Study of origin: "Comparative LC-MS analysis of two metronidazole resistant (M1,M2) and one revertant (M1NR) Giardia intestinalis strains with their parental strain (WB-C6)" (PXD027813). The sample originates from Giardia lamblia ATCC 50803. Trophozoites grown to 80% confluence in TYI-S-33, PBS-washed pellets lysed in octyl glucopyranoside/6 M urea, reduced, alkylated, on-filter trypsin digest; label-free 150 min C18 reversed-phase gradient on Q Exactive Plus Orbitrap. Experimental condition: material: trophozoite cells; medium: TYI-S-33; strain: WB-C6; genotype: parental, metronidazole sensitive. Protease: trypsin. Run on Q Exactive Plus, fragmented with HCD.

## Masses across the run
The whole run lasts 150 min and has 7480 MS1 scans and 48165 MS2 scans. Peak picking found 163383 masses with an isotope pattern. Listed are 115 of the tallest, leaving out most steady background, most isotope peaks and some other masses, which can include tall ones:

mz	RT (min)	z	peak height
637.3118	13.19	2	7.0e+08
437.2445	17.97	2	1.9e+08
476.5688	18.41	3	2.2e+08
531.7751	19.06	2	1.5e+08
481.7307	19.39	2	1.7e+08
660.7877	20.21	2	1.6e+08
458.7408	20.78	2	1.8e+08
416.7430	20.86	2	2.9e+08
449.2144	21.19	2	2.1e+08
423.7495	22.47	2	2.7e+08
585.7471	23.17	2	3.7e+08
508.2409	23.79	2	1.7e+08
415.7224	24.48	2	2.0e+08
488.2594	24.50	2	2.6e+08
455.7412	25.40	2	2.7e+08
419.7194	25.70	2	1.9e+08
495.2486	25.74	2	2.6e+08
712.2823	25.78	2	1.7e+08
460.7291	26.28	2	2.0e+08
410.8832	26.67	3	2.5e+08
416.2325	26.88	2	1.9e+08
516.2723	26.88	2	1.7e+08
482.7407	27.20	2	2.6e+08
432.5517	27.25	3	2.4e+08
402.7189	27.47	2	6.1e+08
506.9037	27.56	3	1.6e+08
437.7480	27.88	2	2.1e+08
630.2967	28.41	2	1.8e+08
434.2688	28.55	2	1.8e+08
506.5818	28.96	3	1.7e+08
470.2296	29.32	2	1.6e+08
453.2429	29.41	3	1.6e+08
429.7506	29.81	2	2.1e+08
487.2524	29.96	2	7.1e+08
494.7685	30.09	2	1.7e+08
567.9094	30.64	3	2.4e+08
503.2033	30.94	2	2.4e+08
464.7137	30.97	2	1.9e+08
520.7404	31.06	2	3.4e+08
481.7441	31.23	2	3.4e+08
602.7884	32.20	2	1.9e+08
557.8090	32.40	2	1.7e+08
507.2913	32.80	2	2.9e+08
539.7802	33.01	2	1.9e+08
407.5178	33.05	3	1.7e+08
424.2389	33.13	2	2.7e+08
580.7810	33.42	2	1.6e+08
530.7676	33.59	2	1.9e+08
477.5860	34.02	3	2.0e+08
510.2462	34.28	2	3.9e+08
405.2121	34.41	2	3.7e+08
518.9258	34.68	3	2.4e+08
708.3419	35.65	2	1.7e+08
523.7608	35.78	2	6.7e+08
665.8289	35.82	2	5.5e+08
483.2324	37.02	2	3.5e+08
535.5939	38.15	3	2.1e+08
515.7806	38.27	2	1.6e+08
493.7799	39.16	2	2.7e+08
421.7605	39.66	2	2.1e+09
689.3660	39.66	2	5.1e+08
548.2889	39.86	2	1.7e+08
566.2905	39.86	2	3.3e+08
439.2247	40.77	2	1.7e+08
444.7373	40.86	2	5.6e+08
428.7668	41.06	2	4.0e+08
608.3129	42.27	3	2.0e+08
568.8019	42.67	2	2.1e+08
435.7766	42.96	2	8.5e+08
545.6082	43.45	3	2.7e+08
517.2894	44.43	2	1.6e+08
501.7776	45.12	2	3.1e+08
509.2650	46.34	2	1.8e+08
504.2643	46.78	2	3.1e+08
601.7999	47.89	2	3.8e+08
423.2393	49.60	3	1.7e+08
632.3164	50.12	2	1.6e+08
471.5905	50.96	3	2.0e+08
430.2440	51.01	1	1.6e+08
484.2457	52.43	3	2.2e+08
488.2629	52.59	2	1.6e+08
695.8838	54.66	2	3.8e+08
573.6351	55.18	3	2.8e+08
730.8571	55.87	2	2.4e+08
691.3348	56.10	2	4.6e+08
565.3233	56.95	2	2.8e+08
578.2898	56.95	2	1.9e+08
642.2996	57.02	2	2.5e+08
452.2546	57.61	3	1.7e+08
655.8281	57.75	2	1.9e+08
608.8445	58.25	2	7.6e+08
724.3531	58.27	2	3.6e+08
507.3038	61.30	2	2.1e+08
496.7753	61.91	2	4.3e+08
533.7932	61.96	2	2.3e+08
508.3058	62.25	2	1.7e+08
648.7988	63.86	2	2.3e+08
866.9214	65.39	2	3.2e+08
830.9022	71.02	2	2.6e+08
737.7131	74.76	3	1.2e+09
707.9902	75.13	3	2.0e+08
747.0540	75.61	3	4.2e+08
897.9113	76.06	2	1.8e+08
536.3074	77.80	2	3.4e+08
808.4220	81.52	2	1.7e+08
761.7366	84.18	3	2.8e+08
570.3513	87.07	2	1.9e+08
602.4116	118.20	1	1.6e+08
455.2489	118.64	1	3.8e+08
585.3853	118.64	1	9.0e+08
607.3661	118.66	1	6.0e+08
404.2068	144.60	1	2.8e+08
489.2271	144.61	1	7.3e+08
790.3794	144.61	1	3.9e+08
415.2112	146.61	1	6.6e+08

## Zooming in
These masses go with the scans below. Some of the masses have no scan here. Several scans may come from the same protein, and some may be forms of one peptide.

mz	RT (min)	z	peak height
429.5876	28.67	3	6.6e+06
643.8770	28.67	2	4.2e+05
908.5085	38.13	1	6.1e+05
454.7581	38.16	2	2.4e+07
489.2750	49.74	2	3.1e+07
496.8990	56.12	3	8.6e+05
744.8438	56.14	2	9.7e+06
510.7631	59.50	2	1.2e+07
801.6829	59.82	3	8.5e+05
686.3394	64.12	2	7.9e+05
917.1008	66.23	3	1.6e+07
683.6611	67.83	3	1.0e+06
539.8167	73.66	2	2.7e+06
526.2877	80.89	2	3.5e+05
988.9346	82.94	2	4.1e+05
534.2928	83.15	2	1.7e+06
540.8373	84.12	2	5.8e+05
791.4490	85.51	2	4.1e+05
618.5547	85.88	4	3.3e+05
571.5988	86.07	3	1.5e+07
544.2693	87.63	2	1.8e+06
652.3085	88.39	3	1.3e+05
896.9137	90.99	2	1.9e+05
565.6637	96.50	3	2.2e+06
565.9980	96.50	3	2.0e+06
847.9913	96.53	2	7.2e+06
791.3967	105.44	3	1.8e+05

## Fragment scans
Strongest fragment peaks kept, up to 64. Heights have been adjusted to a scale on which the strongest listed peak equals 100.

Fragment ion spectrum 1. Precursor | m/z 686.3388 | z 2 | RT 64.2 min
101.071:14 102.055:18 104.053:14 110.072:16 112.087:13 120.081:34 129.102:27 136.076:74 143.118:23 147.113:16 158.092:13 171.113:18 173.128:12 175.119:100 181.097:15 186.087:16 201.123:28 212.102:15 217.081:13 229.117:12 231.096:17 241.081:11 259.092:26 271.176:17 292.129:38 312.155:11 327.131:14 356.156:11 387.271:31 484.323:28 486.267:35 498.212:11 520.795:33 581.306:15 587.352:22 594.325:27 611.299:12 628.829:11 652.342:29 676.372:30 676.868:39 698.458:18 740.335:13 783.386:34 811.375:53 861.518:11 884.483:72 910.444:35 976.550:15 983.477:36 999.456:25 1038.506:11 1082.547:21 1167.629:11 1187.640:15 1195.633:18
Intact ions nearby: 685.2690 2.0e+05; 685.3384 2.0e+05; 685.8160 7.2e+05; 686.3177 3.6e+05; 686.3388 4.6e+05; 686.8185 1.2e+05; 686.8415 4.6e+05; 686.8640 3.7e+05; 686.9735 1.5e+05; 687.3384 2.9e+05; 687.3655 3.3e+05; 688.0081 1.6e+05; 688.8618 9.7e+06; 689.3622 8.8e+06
Peak assignments: 101.071 = Imm-Q; 102.055 = Imm-E; 112.087 = Imm-R-NH3; 136.076 = Imm-Y; 143.118 = a2; 158.092 = y1-NH3; 171.113 = b2; 175.119 = y1; 498.212 = y3; 611.299 = y4; 740.335 = y5; 811.375 = y6; 910.444 = y7; 1038.506 = y8
Best match: AVYQVAELC(cam)YR
Estimated probability: 99%
Lower-ranked matches: nothing close
Protein: Type II inositol-1,4,5-trisphosphate 5-phosphatase (GL50803_0014787, A8BNM2)

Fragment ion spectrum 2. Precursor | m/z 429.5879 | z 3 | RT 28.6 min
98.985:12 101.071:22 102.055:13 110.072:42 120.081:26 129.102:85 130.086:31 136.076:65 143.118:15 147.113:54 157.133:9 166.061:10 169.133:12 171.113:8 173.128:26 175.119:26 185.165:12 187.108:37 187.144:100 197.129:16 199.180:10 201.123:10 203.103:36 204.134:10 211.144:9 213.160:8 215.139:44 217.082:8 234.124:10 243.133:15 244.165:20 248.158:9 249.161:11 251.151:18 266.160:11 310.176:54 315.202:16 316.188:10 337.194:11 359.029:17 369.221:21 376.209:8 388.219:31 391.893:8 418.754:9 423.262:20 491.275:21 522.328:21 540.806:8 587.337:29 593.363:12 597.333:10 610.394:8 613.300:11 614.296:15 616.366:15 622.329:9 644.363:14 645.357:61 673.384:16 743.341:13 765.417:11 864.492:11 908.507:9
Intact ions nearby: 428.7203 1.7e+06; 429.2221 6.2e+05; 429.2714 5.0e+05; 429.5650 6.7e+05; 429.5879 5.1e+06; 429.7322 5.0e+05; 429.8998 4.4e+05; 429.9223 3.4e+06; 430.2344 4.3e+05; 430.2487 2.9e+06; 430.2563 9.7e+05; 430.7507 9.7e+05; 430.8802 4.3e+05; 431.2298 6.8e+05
Peak assignments: 110.072 = Imm-H; 129.102 = y1-H2O; 130.086 = y1-NH3; 136.076 = Imm-Y; 147.113 = y1; 251.151 = b2; 310.176 = y2; 391.893 = y10^3; 423.262 = y3; 522.328 = y4; 587.337 = y10^2; 593.363 = y5; 765.417 = b7; 864.492 = b8; 908.507 = y8
Best match: IHKVDTAVIYK
Estimated probability: 99%
Lower-ranked matches: nothing close
Protein: Mitotic spindle checkpoint protein MAD2 (GL50803_00100955, A8BQB1)

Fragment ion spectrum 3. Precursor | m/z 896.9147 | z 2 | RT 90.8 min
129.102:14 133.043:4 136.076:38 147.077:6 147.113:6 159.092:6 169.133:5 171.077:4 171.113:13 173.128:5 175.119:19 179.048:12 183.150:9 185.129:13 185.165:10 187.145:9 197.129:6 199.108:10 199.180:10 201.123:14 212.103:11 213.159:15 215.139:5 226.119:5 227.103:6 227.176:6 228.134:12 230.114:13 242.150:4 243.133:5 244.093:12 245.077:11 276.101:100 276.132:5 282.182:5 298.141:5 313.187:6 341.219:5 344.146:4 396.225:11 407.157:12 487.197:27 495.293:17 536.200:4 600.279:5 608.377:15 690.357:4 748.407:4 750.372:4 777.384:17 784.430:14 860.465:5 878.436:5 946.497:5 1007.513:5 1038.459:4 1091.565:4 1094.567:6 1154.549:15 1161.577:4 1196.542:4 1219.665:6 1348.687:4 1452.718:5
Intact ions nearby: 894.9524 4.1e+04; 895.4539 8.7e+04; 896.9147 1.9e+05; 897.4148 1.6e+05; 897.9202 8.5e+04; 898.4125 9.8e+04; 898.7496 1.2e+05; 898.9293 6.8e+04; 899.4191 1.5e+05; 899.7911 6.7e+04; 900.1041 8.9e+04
Peak assignments: 133.043 = Imm-C(cam); 136.076 = Imm-Y; 179.048 = y1; 276.101 = y2; 341.219 = int(LQV); 396.225 = int(PGLQ); 407.157 = b3; 487.197 = y4; 495.293 = int(PGLQV); 536.200 = b4; 600.279 = y5; 608.377 = int(PGLQVL); 1094.567 = y10
Best match: YENEYPGLQVLPNPC(cam)
Estimated probability: 99%
Lower-ranked matches: nothing close
Protein: Uncharacterized protein (GL50803_00114210, A8BQI2)

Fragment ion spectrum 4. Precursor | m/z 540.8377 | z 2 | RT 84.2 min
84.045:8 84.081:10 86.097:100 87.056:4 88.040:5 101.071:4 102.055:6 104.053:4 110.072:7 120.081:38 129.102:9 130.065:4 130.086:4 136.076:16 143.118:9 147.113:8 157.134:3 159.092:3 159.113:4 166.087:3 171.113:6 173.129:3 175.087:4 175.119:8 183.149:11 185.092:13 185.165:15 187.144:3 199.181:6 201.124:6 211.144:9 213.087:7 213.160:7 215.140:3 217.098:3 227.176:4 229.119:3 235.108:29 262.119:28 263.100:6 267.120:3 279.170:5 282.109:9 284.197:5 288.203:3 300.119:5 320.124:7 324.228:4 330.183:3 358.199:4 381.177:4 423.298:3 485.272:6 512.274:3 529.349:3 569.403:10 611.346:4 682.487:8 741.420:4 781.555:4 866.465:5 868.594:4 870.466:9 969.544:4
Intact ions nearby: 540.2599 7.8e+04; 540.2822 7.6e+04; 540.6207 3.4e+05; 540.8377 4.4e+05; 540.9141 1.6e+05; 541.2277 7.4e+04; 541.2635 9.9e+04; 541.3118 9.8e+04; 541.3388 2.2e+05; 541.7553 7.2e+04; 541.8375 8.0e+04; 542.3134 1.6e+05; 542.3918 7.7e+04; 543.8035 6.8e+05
Peak assignments: 84.081 = Imm-K-NH3; 86.097 = Imm-L/I; 88.040 = a1; 129.102 = y1-H2O; 130.086 = y1-NH3; 147.113 = y1; 185.092 = a2; 213.087 = b2; 282.109 = b3-H2O; 300.119 = b3; 324.228 = int(LPL); 381.177 = b4-H2O; 423.298 = int(VLPL); 512.274 = b5; 569.403 = y5; 682.487 = y6; 781.555 = y7; 868.594 = y8
Best match: DPSVLPLLVK
Estimated probability: 99%
Lower-ranked matches: nothing close
Protein: Type II inositol-1,4,5-trisphosphate 5-phosphatase (GL50803_0014787, A8BNM2)

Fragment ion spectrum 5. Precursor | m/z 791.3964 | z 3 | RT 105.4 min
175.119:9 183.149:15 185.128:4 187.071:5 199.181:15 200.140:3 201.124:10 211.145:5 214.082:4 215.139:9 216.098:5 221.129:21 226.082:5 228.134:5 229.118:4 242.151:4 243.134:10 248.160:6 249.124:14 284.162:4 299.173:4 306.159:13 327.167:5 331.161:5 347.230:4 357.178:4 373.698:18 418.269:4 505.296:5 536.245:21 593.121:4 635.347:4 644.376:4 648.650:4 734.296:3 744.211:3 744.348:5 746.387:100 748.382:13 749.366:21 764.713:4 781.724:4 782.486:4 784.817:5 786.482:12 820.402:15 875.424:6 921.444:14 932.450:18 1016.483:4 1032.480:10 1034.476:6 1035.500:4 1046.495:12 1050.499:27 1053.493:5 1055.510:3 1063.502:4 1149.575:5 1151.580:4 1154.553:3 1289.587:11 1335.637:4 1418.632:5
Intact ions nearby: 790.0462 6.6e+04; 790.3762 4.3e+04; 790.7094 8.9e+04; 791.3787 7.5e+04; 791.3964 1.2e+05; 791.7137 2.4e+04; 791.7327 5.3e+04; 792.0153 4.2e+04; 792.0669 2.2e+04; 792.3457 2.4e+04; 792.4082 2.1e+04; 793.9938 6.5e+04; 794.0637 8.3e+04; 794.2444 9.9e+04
Peak assignments: 175.119 = y1; 214.082 = b3-H2O; 228.134 = int(IGG); 306.159 = y2; 327.167 = b4-H2O; 357.178 = int(LEN); 373.698 = y6^2; 536.245 = y4; 746.387 = y6; 875.424 = y7; 932.450 = y8; 1046.495 = y9; 1149.575 = y22-NH3^2; 1289.587 = y11; 1418.632 = y12
Best match: GSSIGGIVGLLENENGEPITEMR
Estimated probability: 90%
Lower-ranked matches: nothing close
Protein: Uncharacterized protein (GL50803_00114210, A8BQI2)

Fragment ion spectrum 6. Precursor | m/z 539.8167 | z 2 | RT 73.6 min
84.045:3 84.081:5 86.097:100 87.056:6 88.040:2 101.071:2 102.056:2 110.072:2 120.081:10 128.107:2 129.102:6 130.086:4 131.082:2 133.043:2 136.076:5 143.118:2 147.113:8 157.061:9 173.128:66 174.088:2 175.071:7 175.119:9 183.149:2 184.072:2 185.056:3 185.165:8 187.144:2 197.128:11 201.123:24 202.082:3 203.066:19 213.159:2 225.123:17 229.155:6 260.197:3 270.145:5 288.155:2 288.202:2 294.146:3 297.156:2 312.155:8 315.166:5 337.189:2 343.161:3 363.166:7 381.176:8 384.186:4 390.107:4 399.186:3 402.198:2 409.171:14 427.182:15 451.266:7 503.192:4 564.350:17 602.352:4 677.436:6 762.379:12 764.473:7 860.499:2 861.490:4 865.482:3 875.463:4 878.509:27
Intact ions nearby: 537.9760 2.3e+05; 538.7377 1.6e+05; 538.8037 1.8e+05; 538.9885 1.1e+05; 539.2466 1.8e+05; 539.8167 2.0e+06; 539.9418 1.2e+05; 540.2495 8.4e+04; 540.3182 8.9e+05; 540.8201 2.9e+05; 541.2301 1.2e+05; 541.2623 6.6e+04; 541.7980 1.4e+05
Peak assignments: 86.097 = Imm-L/I; 87.056 = Imm-N; 136.076 = Imm-Y; 173.128 = a2; 174.088 = int(NS-CO); 175.119 = y1; 184.072 = int(NS-H2O); 201.123 = b2; 202.082 = int(NS); 288.202 = y2; 297.156 = b3-H2O; 315.166 = b3; 384.186 = b4-H2O; 402.198 = b4; 451.266 = y3; 564.350 = y4; 677.436 = y5; 764.473 = y6; 860.499 = y7-H2O; 861.490 = y7-NH3; 878.509 = y7
Best match: SINSILYLR
Estimated probability: 99%
Lower-ranked matches: nothing close
Protein: Mitotic spindle checkpoint protein MAD2 (GL50803_00100955, A8BQB1)

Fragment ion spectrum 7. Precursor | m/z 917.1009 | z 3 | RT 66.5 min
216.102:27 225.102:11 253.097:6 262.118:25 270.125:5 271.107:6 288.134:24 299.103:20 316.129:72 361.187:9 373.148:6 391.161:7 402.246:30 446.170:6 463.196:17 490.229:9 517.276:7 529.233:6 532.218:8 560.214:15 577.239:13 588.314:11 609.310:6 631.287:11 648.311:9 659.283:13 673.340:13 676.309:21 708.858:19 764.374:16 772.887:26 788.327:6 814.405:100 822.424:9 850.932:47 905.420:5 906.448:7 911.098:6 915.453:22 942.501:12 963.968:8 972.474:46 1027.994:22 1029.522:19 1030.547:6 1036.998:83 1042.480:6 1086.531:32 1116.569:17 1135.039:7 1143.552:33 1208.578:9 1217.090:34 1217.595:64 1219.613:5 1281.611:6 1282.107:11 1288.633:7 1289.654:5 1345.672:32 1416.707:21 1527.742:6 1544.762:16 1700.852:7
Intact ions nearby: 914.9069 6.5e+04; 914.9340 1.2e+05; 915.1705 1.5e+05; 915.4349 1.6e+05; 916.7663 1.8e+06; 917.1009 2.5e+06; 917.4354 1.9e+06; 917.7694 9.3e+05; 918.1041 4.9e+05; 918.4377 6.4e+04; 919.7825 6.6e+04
Peak assignments: 262.118 = int(FN); 288.134 = a2; 316.129 = b2; 361.187 = int(FNV); 373.148 = int(EFN-H2O); 391.161 = int(EFN); 402.246 = y3; 463.196 = b3; 490.229 = int(EFNV); 517.276 = y4; 560.214 = b4-NH3; 577.239 = b4; 588.314 = y5; 609.310 = y11^2; 648.311 = a5; 659.283 = b5-NH3; 673.340 = y13^2; 676.309 = b5; 708.858 = y14^2; 764.374 = y15-NH3^2; 772.887 = y15^2; 788.327 = b6-NH3; 814.405 = y7; 822.424 = y16^2; 850.932 = y17^2; 906.448 = y18-H2O^2; 911.098 = parent-NH3^3; 915.453 = y18^2; 942.501 = y8; 963.968 = y19-NH3^2; 972.474 = y19^2; 1027.994 = y20-H2O^2; 1036.998 = y20^2; 1086.531 = y21^2; 1116.569 = y10; 1135.039 = y22-NH3^2; 1143.552 = y22^2; 1208.578 = y23-NH3^2; 1217.090 = y23^2; 1217.595 = y23^2 iso1; 1281.611 = y24^2; 1282.107 = y24^2 iso1; 1345.672 = y13; 1416.707 = y14; 1527.742 = y15-NH3; 1544.762 = y15; 1700.852 = y17
Best match: WEFNVENEGVQAGATSSKPEADVQR at M+1
Estimated probability: 99%
Lower-ranked matches: nothing close
Protein: Mitotic spindle checkpoint protein MAD2 (GL50803_00100955, A8BQB1)

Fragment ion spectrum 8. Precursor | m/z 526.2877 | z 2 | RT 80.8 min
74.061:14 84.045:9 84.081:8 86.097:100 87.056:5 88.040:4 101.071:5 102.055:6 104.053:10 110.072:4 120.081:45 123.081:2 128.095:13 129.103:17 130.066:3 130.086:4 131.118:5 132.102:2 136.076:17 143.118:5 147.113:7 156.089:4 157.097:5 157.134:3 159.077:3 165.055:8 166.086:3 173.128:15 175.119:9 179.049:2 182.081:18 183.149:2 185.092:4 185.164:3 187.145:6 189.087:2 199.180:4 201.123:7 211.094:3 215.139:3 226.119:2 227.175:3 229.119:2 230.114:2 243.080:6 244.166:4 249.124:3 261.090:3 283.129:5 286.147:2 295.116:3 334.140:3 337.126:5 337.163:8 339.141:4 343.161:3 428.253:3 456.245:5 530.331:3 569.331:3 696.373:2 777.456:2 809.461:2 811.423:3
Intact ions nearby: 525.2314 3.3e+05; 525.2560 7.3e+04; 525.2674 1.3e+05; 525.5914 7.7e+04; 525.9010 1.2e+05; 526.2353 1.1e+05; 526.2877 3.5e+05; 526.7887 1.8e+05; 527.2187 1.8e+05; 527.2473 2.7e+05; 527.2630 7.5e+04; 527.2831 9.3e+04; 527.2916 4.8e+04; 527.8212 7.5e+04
Peak assignments: 74.061 = Imm-T; 86.097 = Imm-L/I; 136.076 = Imm-Y; 157.097 = a2; 182.081 = y1; 185.092 = b2; 283.129 = y2; 343.161 = b4; 428.253 = a5; 456.245 = b5; 569.331 = b6
Best match: SPTGIILSTY
Estimated probability: 80%
Lower-ranked matches: nothing close
Protein: Type II inositol-1,4,5-trisphosphate 5-phosphatase (GL50803_0014787, A8BNM2), if the peptide is right

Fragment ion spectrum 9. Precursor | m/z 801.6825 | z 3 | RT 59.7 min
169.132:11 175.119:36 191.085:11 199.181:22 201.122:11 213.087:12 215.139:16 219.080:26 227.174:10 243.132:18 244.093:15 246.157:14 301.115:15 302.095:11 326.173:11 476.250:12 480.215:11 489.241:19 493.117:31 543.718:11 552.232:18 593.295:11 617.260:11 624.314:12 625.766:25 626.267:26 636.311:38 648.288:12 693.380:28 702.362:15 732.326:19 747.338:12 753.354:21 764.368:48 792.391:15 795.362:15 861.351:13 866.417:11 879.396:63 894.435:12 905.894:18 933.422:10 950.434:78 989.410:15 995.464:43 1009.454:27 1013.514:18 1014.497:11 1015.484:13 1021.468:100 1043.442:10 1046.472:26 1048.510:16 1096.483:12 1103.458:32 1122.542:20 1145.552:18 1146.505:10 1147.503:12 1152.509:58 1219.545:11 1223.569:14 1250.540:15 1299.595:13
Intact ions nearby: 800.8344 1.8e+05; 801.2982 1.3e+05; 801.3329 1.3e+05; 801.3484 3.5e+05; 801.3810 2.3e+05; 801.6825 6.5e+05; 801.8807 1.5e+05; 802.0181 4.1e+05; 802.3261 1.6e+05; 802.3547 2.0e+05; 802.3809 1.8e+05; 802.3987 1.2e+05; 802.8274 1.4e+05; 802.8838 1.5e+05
Peak assignments: 175.119 = y1; 244.093 = int(QD); 246.157 = y2; 301.115 = int(QDG); 489.241 = y4; 543.718 = b10-NH3^2; 552.232 = b10^2; 617.260 = b11-NH3^2; 625.766 = b11^2; 626.267 = b11^2 iso1; 636.311 = y5; 732.326 = b7; 747.338 = y6-NH3; 764.368 = y6; 861.351 = b8; 879.396 = y7; 950.434 = y8; 989.410 = b9; 1021.468 = y9; 1103.458 = b10; 1152.509 = y10; 1250.540 = b11; 1299.595 = y11
Best match: KQDGSTDEQNFMAADQFNEAR at M+1
Estimated probability: 99%
Lower-ranked matches: nothing close
Protein: Type II inositol-1,4,5-trisphosphate 5-phosphatase (GL50803_0014787, A8BNM2)

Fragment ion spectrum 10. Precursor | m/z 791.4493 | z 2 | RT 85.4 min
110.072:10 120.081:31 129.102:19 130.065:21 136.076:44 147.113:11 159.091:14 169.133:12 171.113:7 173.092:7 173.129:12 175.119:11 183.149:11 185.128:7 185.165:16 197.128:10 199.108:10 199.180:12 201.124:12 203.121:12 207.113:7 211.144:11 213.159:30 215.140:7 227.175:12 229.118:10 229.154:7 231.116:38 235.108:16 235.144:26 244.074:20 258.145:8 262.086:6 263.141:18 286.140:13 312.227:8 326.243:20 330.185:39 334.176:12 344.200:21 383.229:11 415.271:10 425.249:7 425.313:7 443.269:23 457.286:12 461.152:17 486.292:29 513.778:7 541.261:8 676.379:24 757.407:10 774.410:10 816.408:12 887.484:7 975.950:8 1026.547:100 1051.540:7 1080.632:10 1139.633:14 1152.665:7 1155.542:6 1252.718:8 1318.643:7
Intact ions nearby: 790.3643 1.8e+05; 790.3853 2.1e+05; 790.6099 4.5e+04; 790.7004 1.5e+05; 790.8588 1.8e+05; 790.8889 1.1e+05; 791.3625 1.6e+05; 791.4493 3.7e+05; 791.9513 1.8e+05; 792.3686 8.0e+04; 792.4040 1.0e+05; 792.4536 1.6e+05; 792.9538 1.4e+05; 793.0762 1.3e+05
Peak assignments: 129.102 = y1-H2O; 147.113 = y1; 203.121 = a2; 231.116 = b2; 258.145 = y2-H2O; 326.243 = int(VLL); 330.185 = b3; 344.200 = int(MVL); 415.271 = a4; 443.269 = b4; 457.286 = int(MVLL); 486.292 = y4; 513.778 = y10^2; 541.261 = int(PIGGSE); 816.408 = y8; 1026.547 = y10; 1139.633 = y11; 1252.718 = y12
Best match: VMVLLPIGGSEPIEK
Estimated probability: 99%
Lower-ranked matches: nothing close
Protein: Mitotic spindle checkpoint protein MAD2 (GL50803_00100955, A8BQB1)

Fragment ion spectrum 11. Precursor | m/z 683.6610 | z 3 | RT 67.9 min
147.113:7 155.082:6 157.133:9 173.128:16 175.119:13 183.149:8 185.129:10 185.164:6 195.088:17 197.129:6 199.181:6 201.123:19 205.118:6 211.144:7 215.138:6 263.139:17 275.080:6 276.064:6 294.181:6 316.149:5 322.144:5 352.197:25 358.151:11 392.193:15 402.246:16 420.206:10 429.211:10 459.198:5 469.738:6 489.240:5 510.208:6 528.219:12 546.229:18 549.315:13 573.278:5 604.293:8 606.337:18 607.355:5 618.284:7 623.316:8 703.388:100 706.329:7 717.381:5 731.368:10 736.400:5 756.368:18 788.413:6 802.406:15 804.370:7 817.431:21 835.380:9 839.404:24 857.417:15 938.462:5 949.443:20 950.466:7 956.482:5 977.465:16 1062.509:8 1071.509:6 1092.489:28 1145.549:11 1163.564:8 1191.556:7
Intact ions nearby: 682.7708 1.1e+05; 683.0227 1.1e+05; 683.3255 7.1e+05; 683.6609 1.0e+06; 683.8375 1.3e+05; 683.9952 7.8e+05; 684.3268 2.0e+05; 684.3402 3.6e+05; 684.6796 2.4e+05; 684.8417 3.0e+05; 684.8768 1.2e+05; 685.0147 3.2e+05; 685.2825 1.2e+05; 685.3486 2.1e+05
Peak assignments: 155.082 = int(PG); 173.128 = int(TV-CO); 175.119 = y1; 183.149 = int(PL-CO); 195.088 = b2; 197.129 = int(LT-H2O); 201.123 = int(TV); 211.144 = int(PL); 215.138 = int(LT); 275.080 = int(C(cam)N); 276.064 = int(DC(cam)); 316.149 = int(TVD); 322.144 = b6^2; 352.197 = y7^2; 358.151 = b3; 402.246 = y4; 420.206 = b8-H2O^2; 429.211 = b8^2; 459.198 = b4; 469.738 = b9-H2O^2; 489.240 = y9^2; 528.219 = b5-H2O; 546.229 = b5; 549.315 = y5; 606.337 = y6; 703.388 = y7; 756.368 = b7; 817.431 = y8; 839.404 = b8-H2O; 857.417 = b8; 956.482 = b9; 977.465 = y9; 1071.509 = b10; 1092.489 = y10; 1191.556 = y11
Best match: GHYTSPLTVDC(cam)NPGFGGLR at M+1
Estimated probability: 99%
Lower-ranked matches: nothing close
Protein: Uncharacterized protein (GL50803_00114210, A8BQI2)

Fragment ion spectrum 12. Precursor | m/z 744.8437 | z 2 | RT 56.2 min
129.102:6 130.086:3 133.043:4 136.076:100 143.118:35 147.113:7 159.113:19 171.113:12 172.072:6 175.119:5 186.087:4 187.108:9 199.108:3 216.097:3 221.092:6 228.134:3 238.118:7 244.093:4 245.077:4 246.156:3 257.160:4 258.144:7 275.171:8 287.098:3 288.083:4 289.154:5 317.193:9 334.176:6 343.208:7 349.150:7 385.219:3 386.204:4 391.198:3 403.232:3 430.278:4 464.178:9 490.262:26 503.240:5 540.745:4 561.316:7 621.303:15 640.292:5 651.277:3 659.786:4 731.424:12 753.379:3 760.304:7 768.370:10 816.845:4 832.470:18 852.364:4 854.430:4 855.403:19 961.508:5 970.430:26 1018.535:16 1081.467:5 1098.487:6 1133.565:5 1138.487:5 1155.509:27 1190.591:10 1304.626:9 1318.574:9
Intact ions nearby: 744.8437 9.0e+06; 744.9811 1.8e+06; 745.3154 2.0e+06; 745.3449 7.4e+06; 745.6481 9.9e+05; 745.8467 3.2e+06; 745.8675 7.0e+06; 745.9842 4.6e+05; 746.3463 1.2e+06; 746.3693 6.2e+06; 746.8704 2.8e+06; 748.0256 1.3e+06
Peak assignments: 129.102 = y1-H2O; 130.086 = y1-NH3; 136.076 = Imm-Y; 143.118 = a2; 147.113 = y1; 171.113 = b2; 186.087 = int(GQ); 216.097 = int(SQ); 221.092 = int(YG); 244.093 = int(QD); 257.160 = y2-H2O; 258.144 = y2-NH3; 275.171 = y2; 334.176 = b3; 349.150 = int(YGQ); 385.219 = y3-H2O; 386.204 = y3-NH3; 391.198 = b4; 403.232 = y3; 464.178 = int(YGQD); 490.262 = y4; 540.745 = y9-H2O^2; 621.303 = y5; 651.277 = y11-NH3^2; 659.786 = y11^2; 768.370 = y6; 855.403 = y7; 970.430 = y8; 1081.467 = y9-NH3; 1098.487 = y9; 1138.487 = y10-NH3; 1155.509 = y10; 1318.574 = y11
Best match: GIYGQDSFMSQQK
Estimated probability: 99%
Lower-ranked matches: nothing close
Protein: Mitotic spindle checkpoint protein MAD2 (GL50803_00100955, A8BQB1)

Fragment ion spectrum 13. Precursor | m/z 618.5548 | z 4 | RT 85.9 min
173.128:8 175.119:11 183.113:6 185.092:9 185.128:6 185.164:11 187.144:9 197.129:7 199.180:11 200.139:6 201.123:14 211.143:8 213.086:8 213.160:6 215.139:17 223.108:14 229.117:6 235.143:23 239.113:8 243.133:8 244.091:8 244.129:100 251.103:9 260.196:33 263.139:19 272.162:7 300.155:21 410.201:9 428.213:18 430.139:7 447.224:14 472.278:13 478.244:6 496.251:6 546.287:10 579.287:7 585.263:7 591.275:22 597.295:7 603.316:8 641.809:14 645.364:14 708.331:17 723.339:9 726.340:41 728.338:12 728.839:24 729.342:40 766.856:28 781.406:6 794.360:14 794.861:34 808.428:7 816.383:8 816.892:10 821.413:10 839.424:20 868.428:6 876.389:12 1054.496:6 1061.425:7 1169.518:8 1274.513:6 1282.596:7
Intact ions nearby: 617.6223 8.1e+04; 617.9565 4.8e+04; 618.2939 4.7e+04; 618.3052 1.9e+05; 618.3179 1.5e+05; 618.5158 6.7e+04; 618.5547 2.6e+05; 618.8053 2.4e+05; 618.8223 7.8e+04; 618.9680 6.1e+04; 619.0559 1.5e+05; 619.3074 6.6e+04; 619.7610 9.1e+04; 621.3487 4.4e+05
Peak assignments: 239.113 = b2; 260.196 = y2; 300.155 = int(LDA); 428.213 = y11^3; 472.278 = y4; 478.244 = b5-H2O; 496.251 = b5; 579.287 = b6-H2O; 585.263 = y10^2; 597.295 = b6; 603.316 = y5; 641.809 = y11^2; 708.331 = b7-H2O; 723.339 = y12^2; 726.340 = b7; 766.856 = y13^2; 816.383 = y14^2; 821.413 = b8-H2O; 839.424 = b8; 868.428 = y7; 1054.496 = y9; 1169.518 = y10; 1282.596 = y11
Best match: THASVTEIVSYLDADHQMPDIK at M+1
Estimated probability: 99%
Lower-ranked matches: nothing close
Protein: Type II inositol-1,4,5-trisphosphate 5-phosphatase (GL50803_0014787, A8BNM2)

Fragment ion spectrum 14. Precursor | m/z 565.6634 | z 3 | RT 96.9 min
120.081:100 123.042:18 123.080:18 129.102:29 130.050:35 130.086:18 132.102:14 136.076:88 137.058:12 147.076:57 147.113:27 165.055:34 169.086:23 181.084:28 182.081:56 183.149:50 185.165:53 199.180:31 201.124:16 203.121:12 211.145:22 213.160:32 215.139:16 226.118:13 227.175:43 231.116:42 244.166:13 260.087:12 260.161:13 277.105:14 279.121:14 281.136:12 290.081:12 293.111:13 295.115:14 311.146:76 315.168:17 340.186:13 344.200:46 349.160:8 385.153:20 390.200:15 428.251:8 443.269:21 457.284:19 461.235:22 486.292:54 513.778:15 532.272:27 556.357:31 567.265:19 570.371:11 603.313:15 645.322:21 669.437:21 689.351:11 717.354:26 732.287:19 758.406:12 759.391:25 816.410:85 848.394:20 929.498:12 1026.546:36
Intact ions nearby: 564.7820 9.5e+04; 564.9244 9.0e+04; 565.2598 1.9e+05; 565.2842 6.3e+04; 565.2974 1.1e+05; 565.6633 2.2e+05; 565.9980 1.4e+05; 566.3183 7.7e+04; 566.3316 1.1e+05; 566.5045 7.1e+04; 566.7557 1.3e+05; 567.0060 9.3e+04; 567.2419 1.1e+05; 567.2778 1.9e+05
Relative to scan 10, this peptide measures about 113.08 Da heavier. Shared peaks include that scan's y1, y4, y8, y10 and y10^2. Shifted by that mass: that scan's b2 to 344.200 (b3 here), b3 to 443.269 (b4 here), b4 to 556.357 (b5 here).
Peak assignments: 129.102 = y1-H2O; 130.086 = y1-NH3; 147.113 = y1; 185.165 = a2; 213.160 = b2; 315.168 = int(IGGS); 340.186 = int(EPI); 344.200 = b3; 443.269 = b4; 457.284 = int(MVLL); 486.292 = y4; 513.778 = y10^2; 556.357 = b5; 669.437 = b6; 759.391 = y7; 816.410 = y8; 929.498 = y9; 1026.546 = y10
Best match: LVMVLLPIGGSEPIEK
Estimated probability: 99%
Lower-ranked matches: nothing close
Protein: Mitotic spindle checkpoint protein MAD2 (GL50803_00100955, A8BQB1)

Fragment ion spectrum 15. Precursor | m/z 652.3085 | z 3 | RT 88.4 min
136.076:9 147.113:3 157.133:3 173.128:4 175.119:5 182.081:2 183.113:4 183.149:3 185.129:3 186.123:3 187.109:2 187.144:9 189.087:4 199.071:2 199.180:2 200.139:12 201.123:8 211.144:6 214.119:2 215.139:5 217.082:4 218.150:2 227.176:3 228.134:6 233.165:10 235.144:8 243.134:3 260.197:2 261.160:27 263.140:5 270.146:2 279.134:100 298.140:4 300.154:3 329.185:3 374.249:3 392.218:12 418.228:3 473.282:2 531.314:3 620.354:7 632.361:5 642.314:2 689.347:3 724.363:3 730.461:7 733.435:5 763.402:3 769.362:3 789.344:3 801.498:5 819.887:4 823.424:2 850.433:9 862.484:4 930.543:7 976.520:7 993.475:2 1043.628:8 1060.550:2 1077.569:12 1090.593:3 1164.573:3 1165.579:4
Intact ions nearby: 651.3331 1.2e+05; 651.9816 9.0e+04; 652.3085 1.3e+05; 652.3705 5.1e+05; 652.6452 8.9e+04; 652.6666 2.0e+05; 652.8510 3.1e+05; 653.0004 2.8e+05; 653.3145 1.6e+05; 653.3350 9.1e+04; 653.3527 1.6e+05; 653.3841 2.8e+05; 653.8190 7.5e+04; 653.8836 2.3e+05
Peak assignments: 175.119 = y1; 189.087 = a2; 199.071 = b2-H2O; 217.082 = b2; 298.140 = b3-H2O; 689.347 = y13^2; 724.363 = y6; 769.362 = y14^2; 819.887 = y15^2; 823.424 = y7; 1164.573 = y10; 1165.579 = y10 iso1
Best match: DTVTC(cam)GGVFGHVFSSLDR at M+1
Estimated probability: 90%
Lower-ranked matches: nothing close
Protein: Uncharacterized protein (GL50803_00114210, A8BQI2)

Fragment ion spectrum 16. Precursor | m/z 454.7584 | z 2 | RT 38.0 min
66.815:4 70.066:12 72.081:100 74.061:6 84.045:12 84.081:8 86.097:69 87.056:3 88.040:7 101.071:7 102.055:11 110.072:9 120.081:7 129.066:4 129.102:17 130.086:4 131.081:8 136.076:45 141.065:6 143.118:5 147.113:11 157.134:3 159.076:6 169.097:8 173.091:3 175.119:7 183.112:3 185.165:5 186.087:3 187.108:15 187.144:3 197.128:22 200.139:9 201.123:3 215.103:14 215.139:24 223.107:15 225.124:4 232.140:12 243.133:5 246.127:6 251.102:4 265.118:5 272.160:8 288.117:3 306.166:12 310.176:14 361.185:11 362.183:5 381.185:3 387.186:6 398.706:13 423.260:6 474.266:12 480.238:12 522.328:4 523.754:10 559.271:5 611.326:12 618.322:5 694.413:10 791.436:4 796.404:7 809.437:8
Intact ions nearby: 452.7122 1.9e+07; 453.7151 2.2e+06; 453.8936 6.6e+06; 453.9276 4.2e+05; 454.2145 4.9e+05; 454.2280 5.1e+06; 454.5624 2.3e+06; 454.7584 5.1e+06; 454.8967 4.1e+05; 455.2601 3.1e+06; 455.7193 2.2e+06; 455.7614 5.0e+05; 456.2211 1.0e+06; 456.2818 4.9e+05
Against scan 2, the neutral mass is about 378.24 Da lighter. The peaks in common include scan 2's y1, y2, y3 and y4. Shifted by that mass: scan 2's b7 to 387.186 (b4 here).
Peak assignments: 72.081 = Imm-V; 74.061 = Imm-T; 84.081 = Imm-K-NH3; 86.097 = Imm-L/I; 88.040 = Imm-D; 129.102 = y1-H2O; 130.086 = y1-NH3; 136.076 = Imm-Y; 147.113 = y1; 173.091 = int(TA); 187.108 = a2; 215.103 = b2; 272.160 = int(TAV); 288.117 = int(DTA); 310.176 = y2; 387.186 = b4; 423.260 = y3; 522.328 = y4; 694.413 = y6; 791.436 = y7-H2O; 809.437 = y7
Best match: VDTAVIYK
Estimated probability: 99%
Lower-ranked matches: nothing close
Protein: Mitotic spindle checkpoint protein MAD2 (GL50803_00100955, A8BQB1)
Probable second peptide in the scan: ELASYGQHLEGR, charge 3, m/z 453.89; its peaks: 175.119 = y1; 232.140 = y2; 243.133 = b2; 361.185 = y3; 474.266 = y4; 611.326 = y5; 796.404 = y7

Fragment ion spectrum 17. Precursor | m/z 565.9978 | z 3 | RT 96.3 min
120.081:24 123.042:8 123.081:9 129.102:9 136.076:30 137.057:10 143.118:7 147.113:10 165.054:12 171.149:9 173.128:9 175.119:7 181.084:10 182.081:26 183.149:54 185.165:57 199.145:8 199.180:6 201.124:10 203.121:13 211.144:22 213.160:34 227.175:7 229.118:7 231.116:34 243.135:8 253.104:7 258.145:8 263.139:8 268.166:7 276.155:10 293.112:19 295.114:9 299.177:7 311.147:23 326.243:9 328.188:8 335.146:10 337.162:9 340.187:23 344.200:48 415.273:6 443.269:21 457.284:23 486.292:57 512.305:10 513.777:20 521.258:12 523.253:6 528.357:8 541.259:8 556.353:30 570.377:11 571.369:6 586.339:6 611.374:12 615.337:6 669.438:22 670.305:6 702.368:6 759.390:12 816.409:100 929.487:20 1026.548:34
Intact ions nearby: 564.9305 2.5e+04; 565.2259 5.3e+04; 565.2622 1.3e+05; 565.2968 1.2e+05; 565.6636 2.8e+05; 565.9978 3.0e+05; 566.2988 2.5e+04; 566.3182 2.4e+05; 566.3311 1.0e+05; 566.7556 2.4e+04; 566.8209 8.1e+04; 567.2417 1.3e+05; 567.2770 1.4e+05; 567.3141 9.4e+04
Peak assignments: 129.102 = y1-H2O; 147.113 = y1; 183.149 = int(LP-CO); 185.165 = a2; 199.180 = int(LL-CO); 203.121 = int(VM-CO); 211.144 = int(LP); 213.160 = b2; 227.175 = int(LL); 231.116 = int(VM); 243.135 = int(IE); 258.145 = y2-H2O; 268.166 = int(PIG); 276.155 = y2; 326.243 = int(VLL); 340.187 = int(EPI); 344.200 = b3; 415.273 = a4; 443.269 = b4; 457.284 = int(MVLL); 486.292 = y4; 513.777 = y10^2; 528.357 = a5; 541.259 = int(PIGGSE); 556.353 = b5; 615.337 = y5; 669.438 = b6; 702.368 = y6; 759.390 = y7; 816.409 = y8; 929.487 = y9; 1026.548 = y10
Best match: LVMVLLPIGGSEPIEK at M+1
Estimated probability: 99%
Lower-ranked matches: nothing close
Protein: Mitotic spindle checkpoint protein MAD2 (GL50803_00100955, A8BQB1)

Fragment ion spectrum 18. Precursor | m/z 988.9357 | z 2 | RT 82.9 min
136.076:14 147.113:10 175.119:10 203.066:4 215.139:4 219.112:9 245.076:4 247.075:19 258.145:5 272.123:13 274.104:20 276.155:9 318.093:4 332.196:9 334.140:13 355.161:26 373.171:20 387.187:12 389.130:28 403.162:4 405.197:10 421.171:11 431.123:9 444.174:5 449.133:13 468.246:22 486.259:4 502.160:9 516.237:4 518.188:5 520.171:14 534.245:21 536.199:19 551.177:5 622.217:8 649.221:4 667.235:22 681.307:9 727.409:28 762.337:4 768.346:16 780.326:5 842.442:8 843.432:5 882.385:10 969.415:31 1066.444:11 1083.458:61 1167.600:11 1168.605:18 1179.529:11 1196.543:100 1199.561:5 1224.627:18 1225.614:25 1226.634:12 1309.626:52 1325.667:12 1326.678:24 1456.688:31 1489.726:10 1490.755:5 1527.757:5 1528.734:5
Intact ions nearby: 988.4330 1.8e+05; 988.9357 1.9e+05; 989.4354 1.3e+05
Peak assignments: 147.113 = y1; 203.066 = int(DS); 219.112 = int(AF); 247.075 = b2; 258.145 = y2-H2O; 274.104 = int(SDA); 276.155 = y2; 318.093 = int(DSD); 332.196 = int(AFI); 334.140 = int(DAF); 387.187 = y3-H2O; 389.130 = int(DSDA); 405.197 = y3; 421.171 = int(SDAF); 431.123 = b4-H2O; 449.133 = b4; 502.160 = b5-H2O; 520.171 = b5; 534.245 = y4; 649.221 = b6-H2O; 667.235 = b6; 681.307 = y5; 768.346 = y6; 780.326 = b7; 882.385 = y7; 969.415 = y8; 1083.458 = y9; 1196.543 = y10; 1309.626 = y11; 1456.688 = y12
Best match: MDSDAFILNSNSFEEEK at M+1
Estimated probability: 99%
Lower-ranked matches: nothing close
Protein: Type II inositol-1,4,5-trisphosphate 5-phosphatase (GL50803_0014787, A8BNM2)

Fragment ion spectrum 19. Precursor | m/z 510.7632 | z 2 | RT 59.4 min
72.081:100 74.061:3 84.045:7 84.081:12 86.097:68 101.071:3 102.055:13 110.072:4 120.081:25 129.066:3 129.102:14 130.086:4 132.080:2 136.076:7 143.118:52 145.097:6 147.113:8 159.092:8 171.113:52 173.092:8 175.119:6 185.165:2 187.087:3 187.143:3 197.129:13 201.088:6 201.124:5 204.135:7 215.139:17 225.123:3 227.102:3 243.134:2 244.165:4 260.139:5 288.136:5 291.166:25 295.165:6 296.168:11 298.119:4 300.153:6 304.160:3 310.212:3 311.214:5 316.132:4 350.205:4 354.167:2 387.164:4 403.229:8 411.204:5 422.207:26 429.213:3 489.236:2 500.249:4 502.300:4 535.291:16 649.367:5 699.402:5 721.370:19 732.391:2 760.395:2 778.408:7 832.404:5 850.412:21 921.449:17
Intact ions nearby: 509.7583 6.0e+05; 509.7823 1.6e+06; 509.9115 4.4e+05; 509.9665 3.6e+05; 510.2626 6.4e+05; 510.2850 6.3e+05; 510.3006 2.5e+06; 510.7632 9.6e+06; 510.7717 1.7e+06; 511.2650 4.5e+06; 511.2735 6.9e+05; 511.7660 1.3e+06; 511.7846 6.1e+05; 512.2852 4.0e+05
Peak assignments: 72.081 = Imm-V; 84.045 = Imm-E-H2O; 84.081 = Imm-K-NH3; 86.097 = Imm-L/I; 102.055 = Imm-E; 129.102 = y1-H2O; 130.086 = y1-NH3; 143.118 = a2; 147.113 = y1; 159.092 = Imm-W; 171.113 = b2; 173.092 = int(AE-CO); 201.088 = int(AE); 204.135 = y2; 291.166 = y3; 300.153 = b3; 387.164 = int(AEW); 411.204 = int(EWL-H2O); 422.207 = y4; 429.213 = int(EWL); 500.249 = int(AEWL); 535.291 = y5; 721.370 = y6; 832.404 = y7-H2O; 850.412 = y7; 921.449 = y8
Best match: VAEWLMSGK
Estimated probability: 99%
Lower-ranked matches: nothing close
Protein: Mitotic spindle checkpoint protein MAD2 (GL50803_00100955, A8BQB1)

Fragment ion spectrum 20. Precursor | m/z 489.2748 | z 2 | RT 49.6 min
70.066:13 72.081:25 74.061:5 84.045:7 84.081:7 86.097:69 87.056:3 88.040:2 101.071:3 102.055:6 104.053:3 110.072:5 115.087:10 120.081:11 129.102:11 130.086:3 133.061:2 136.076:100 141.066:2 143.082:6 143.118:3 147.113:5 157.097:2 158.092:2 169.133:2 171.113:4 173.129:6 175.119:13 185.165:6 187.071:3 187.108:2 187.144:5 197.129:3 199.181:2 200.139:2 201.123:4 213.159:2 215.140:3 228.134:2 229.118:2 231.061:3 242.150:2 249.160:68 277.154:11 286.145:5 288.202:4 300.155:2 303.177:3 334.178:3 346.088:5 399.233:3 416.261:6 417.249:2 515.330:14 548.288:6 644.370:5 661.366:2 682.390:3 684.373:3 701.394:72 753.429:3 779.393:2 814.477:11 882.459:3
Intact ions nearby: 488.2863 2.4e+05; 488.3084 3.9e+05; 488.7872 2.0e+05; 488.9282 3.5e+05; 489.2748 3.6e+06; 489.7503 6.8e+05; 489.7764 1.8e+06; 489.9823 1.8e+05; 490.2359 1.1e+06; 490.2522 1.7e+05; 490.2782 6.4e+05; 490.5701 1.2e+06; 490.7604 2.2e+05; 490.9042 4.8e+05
Peak assignments: 72.081 = Imm-V; 84.045 = Imm-E-H2O; 86.097 = Imm-L/I; 101.071 = Imm-Q; 102.055 = Imm-E; 136.076 = Imm-Y; 143.118 = int(LG-CO); 158.092 = y1-NH3; 171.113 = int(LG); 175.119 = y1; 185.165 = int(VL-CO); 187.071 = int(GE); 201.123 = int(EV-CO); 213.159 = int(VL); 229.118 = int(EV); 242.150 = int(LQ); 249.160 = a2; 277.154 = b2; 300.155 = int(LGE); 303.177 = y2; 334.178 = b3; 399.233 = y3-NH3; 416.261 = y3; 515.330 = y4; 644.370 = y5; 684.373 = y6-NH3; 701.394 = y6; 814.477 = y7
Best match: YLGEVLQR
Estimated probability: 99%
Lower-ranked matches: nothing close
Protein: Mitotic spindle checkpoint protein MAD2 (GL50803_00100955, A8BQB1)

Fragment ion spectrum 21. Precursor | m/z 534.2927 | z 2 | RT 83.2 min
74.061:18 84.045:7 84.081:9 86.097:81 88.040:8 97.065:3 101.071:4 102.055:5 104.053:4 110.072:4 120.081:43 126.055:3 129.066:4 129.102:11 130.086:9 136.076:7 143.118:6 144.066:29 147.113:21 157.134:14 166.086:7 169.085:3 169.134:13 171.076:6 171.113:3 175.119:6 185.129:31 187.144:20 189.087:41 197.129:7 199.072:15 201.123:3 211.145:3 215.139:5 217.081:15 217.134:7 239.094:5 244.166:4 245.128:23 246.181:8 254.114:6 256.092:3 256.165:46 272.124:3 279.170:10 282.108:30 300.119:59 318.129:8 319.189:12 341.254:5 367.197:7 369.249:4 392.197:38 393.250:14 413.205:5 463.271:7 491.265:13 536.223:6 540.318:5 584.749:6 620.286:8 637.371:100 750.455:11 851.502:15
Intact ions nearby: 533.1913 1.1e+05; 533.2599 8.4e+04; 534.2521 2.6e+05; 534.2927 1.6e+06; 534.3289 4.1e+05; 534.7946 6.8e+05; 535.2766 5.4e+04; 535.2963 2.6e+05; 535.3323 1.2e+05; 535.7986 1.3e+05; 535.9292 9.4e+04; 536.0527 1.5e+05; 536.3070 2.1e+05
Peak assignments: 74.061 = Imm-T; 84.081 = Imm-K-NH3; 86.097 = Imm-L/I; 88.040 = a1; 120.081 = Imm-F; 129.102 = y1-H2O; 130.086 = y1-NH3; 147.113 = y1; 187.144 = int(TI-CO); 189.087 = a2; 197.129 = int(TI-H2O); 199.072 = b2-H2O; 211.145 = int(IP); 215.139 = int(TI); 217.081 = b2; 217.134 = int(PF-CO); 245.128 = int(PF); 246.181 = y2; 300.119 = b3-H2O; 318.129 = b3; 319.189 = y5^2; 392.197 = int(PFF); 393.250 = y3; 413.205 = b4-H2O; 491.265 = int(PFFV); 540.318 = y4; 637.371 = y5; 750.455 = y6; 851.502 = y7
Best match: DTTIPFFVK
Estimated probability: 99%
Lower-ranked matches: nothing close
Protein: Type II inositol-1,4,5-trisphosphate 5-phosphatase (GL50803_0014787, A8BNM2)

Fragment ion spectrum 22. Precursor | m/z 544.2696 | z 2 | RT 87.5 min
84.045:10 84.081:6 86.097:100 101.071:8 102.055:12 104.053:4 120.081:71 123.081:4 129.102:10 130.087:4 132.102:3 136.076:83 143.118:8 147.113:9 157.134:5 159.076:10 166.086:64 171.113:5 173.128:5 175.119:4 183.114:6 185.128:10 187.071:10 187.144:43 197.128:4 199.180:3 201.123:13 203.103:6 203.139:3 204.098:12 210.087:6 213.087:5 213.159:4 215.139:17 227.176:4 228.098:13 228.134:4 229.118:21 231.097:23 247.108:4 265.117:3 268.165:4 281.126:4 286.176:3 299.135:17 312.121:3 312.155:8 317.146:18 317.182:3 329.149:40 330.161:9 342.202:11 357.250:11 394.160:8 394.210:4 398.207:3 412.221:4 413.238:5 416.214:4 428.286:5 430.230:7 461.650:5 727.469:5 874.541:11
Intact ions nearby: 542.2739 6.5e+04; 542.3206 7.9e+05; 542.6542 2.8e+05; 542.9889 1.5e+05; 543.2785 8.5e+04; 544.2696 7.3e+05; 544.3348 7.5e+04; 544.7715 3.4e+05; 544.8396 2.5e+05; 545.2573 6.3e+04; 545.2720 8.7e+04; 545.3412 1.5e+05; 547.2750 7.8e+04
Peak assignments: 84.045 = Imm-E-H2O; 86.097 = Imm-L/I; 102.055 = Imm-E; 120.081 = Imm-F; 136.076 = Imm-Y; 157.134 = int(AI-CO); 166.086 = y1; 173.128 = int(VT-CO); 183.114 = int(VT-H2O); 185.128 = int(AI); 201.123 = int(VT); 203.103 = int(TE-CO); 213.087 = int(TE-H2O); 213.159 = int(IV); 228.098 = b3-H2O; 231.097 = int(TE); 268.165 = int(TAI-H2O); 286.176 = int(TAI); 299.135 = b4-H2O; 317.146 = b4; 329.149 = y2; 394.160 = int(TEY); 412.221 = b5-H2O; 430.230 = b5
Best match: GSTAIVTEYF
Estimated probability: 75%
Lower-ranked matches: nothing close
Protein: Mitotic spindle checkpoint protein MAD2 (GL50803_00100955, A8BQB1), if the peptide is right

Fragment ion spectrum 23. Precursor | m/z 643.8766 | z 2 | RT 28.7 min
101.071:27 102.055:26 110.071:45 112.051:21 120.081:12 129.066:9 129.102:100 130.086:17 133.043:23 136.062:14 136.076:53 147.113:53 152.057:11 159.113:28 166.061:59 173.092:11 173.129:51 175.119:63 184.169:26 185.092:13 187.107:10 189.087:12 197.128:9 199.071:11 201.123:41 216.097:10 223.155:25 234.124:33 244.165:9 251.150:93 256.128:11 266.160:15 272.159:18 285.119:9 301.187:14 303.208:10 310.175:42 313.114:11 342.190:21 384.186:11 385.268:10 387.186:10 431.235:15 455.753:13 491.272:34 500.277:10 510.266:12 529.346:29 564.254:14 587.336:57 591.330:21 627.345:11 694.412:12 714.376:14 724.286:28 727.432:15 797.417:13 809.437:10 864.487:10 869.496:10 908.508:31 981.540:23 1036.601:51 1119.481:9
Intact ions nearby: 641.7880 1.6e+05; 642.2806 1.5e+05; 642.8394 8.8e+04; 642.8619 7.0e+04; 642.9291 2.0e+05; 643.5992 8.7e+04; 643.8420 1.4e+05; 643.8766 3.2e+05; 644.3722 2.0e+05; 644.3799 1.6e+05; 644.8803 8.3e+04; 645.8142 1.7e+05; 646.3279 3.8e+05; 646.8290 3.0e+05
Same neutral mass as scan 2, in a different charge state and at about the same time. Recurring here: that scan's b2, b8, y1, y2, y8 and y10^2.
Peak assignments: 110.071 = Imm-H; 129.102 = y1-H2O; 130.086 = y1-NH3; 136.076 = Imm-Y; 147.113 = y1; 223.155 = a2; 251.150 = b2; 272.159 = int(TAV); 310.175 = y2; 387.186 = int(VDTA); 587.336 = y10^2; 694.412 = y6; 809.437 = y7; 864.487 = b8; 908.508 = y8; 1036.601 = y9
Best match: IHKVDTAVIYK
Estimated probability: 99%
Lower-ranked matches: nothing close
Protein: Mitotic spindle checkpoint protein MAD2 (GL50803_00100955, A8BQB1)

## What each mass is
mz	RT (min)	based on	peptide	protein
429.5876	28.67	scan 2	IHKVDTAVIYK	Mitotic spindle checkpoint protein MAD2 (A8BQB1)
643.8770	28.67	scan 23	IHKVDTAVIYK	Mitotic spindle checkpoint protein MAD2 (A8BQB1)
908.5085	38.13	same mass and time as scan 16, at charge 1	VDTAVIYK	Mitotic spindle checkpoint protein MAD2 (A8BQB1)
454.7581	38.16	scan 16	VDTAVIYK	Mitotic spindle checkpoint protein MAD2 (A8BQB1)
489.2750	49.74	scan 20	YLGEVLQR	Mitotic spindle checkpoint protein MAD2 (A8BQB1)
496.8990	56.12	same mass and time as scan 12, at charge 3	GIYGQDSFMSQQK	Mitotic spindle checkpoint protein MAD2 (A8BQB1)
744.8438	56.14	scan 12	GIYGQDSFMSQQK	Mitotic spindle checkpoint protein MAD2 (A8BQB1)
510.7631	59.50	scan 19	VAEWLMSGK	Mitotic spindle checkpoint protein MAD2 (A8BQB1)
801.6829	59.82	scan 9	KQDGSTDEQNFMAADQFNEAR at M+1	Type II inositol-1,4,5-trisphosphate 5-phosphatase (A8BNM2)
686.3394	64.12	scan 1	AVYQVAELC(cam)YR	Type II inositol-1,4,5-trisphosphate 5-phosphatase (A8BNM2)
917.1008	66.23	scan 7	WEFNVENEGVQAGATSSKPEADVQR at M+1	Mitotic spindle checkpoint protein MAD2 (A8BQB1)
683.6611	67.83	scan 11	GHYTSPLTVDC(cam)NPGFGGLR at M+1	Uncharacterized protein (A8BQI2)
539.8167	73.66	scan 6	SINSILYLR	Mitotic spindle checkpoint protein MAD2 (A8BQB1)
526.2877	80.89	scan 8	SPTGIILSTY (uncertain)	Type II inositol-1,4,5-trisphosphate 5-phosphatase (A8BNM2), if the peptide is right
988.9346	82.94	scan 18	MDSDAFILNSNSFEEEK at M+1	Type II inositol-1,4,5-trisphosphate 5-phosphatase (A8BNM2)
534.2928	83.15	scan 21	DTTIPFFVK	Type II inositol-1,4,5-trisphosphate 5-phosphatase (A8BNM2)
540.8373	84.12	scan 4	DPSVLPLLVK	Type II inositol-1,4,5-trisphosphate 5-phosphatase (A8BNM2)
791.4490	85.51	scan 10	VMVLLPIGGSEPIEK	Mitotic spindle checkpoint protein MAD2 (A8BQB1)
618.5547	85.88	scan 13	THASVTEIVSYLDADHQMPDIK at M+1	Type II inositol-1,4,5-trisphosphate 5-phosphatase (A8BNM2)
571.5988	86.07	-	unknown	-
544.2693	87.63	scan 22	GSTAIVTEYF (uncertain)	Mitotic spindle checkpoint protein MAD2 (A8BQB1), if the peptide is right
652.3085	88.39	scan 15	DTVTC(cam)GGVFGHVFSSLDR at M+1	Uncharacterized protein (A8BQI2)
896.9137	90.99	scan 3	YENEYPGLQVLPNPC(cam)	Uncharacterized protein (A8BQI2)
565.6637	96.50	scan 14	LVMVLLPIGGSEPIEK	Mitotic spindle checkpoint protein MAD2 (A8BQB1)
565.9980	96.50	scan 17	LVMVLLPIGGSEPIEK at M+1	Mitotic spindle checkpoint protein MAD2 (A8BQB1)
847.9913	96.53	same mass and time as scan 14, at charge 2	LVMVLLPIGGSEPIEK	Mitotic spindle checkpoint protein MAD2 (A8BQB1)
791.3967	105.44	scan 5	GSSIGGIVGLLENENGEPITEMR	Uncharacterized protein (A8BQI2)

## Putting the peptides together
- Scans 1, 4, 9, 13, 18 and 21: 6 peptides of Type II inositol-1,4,5-trisphosphate 5-phosphatase (GL50803_0014787, A8BNM2). These scans cover residues 184-204, 259-275, 334-344, 431-452, 517-525 and 578-587 of its 711 residues. Scan 8 may belong here too.
- Scans 2, 6, 7, 10, 12, 14, 16, 17, 19, 20 and 23: 9 peptides of Mitotic spindle checkpoint protein MAD2 (GL50803_00100955, A8BQB1). These scans cover residues 25-46, 62-78, 82-122 and 187-197 of its 203 residues. Scan 22 may belong here too.
- Scans 3, 5, 11 and 15: 4 peptides of Uncharacterized protein (GL50803_00114210, A8BQI2). These scans cover residues 158-180, 361-378, 800-814 and 866-884 of its 1088 residues.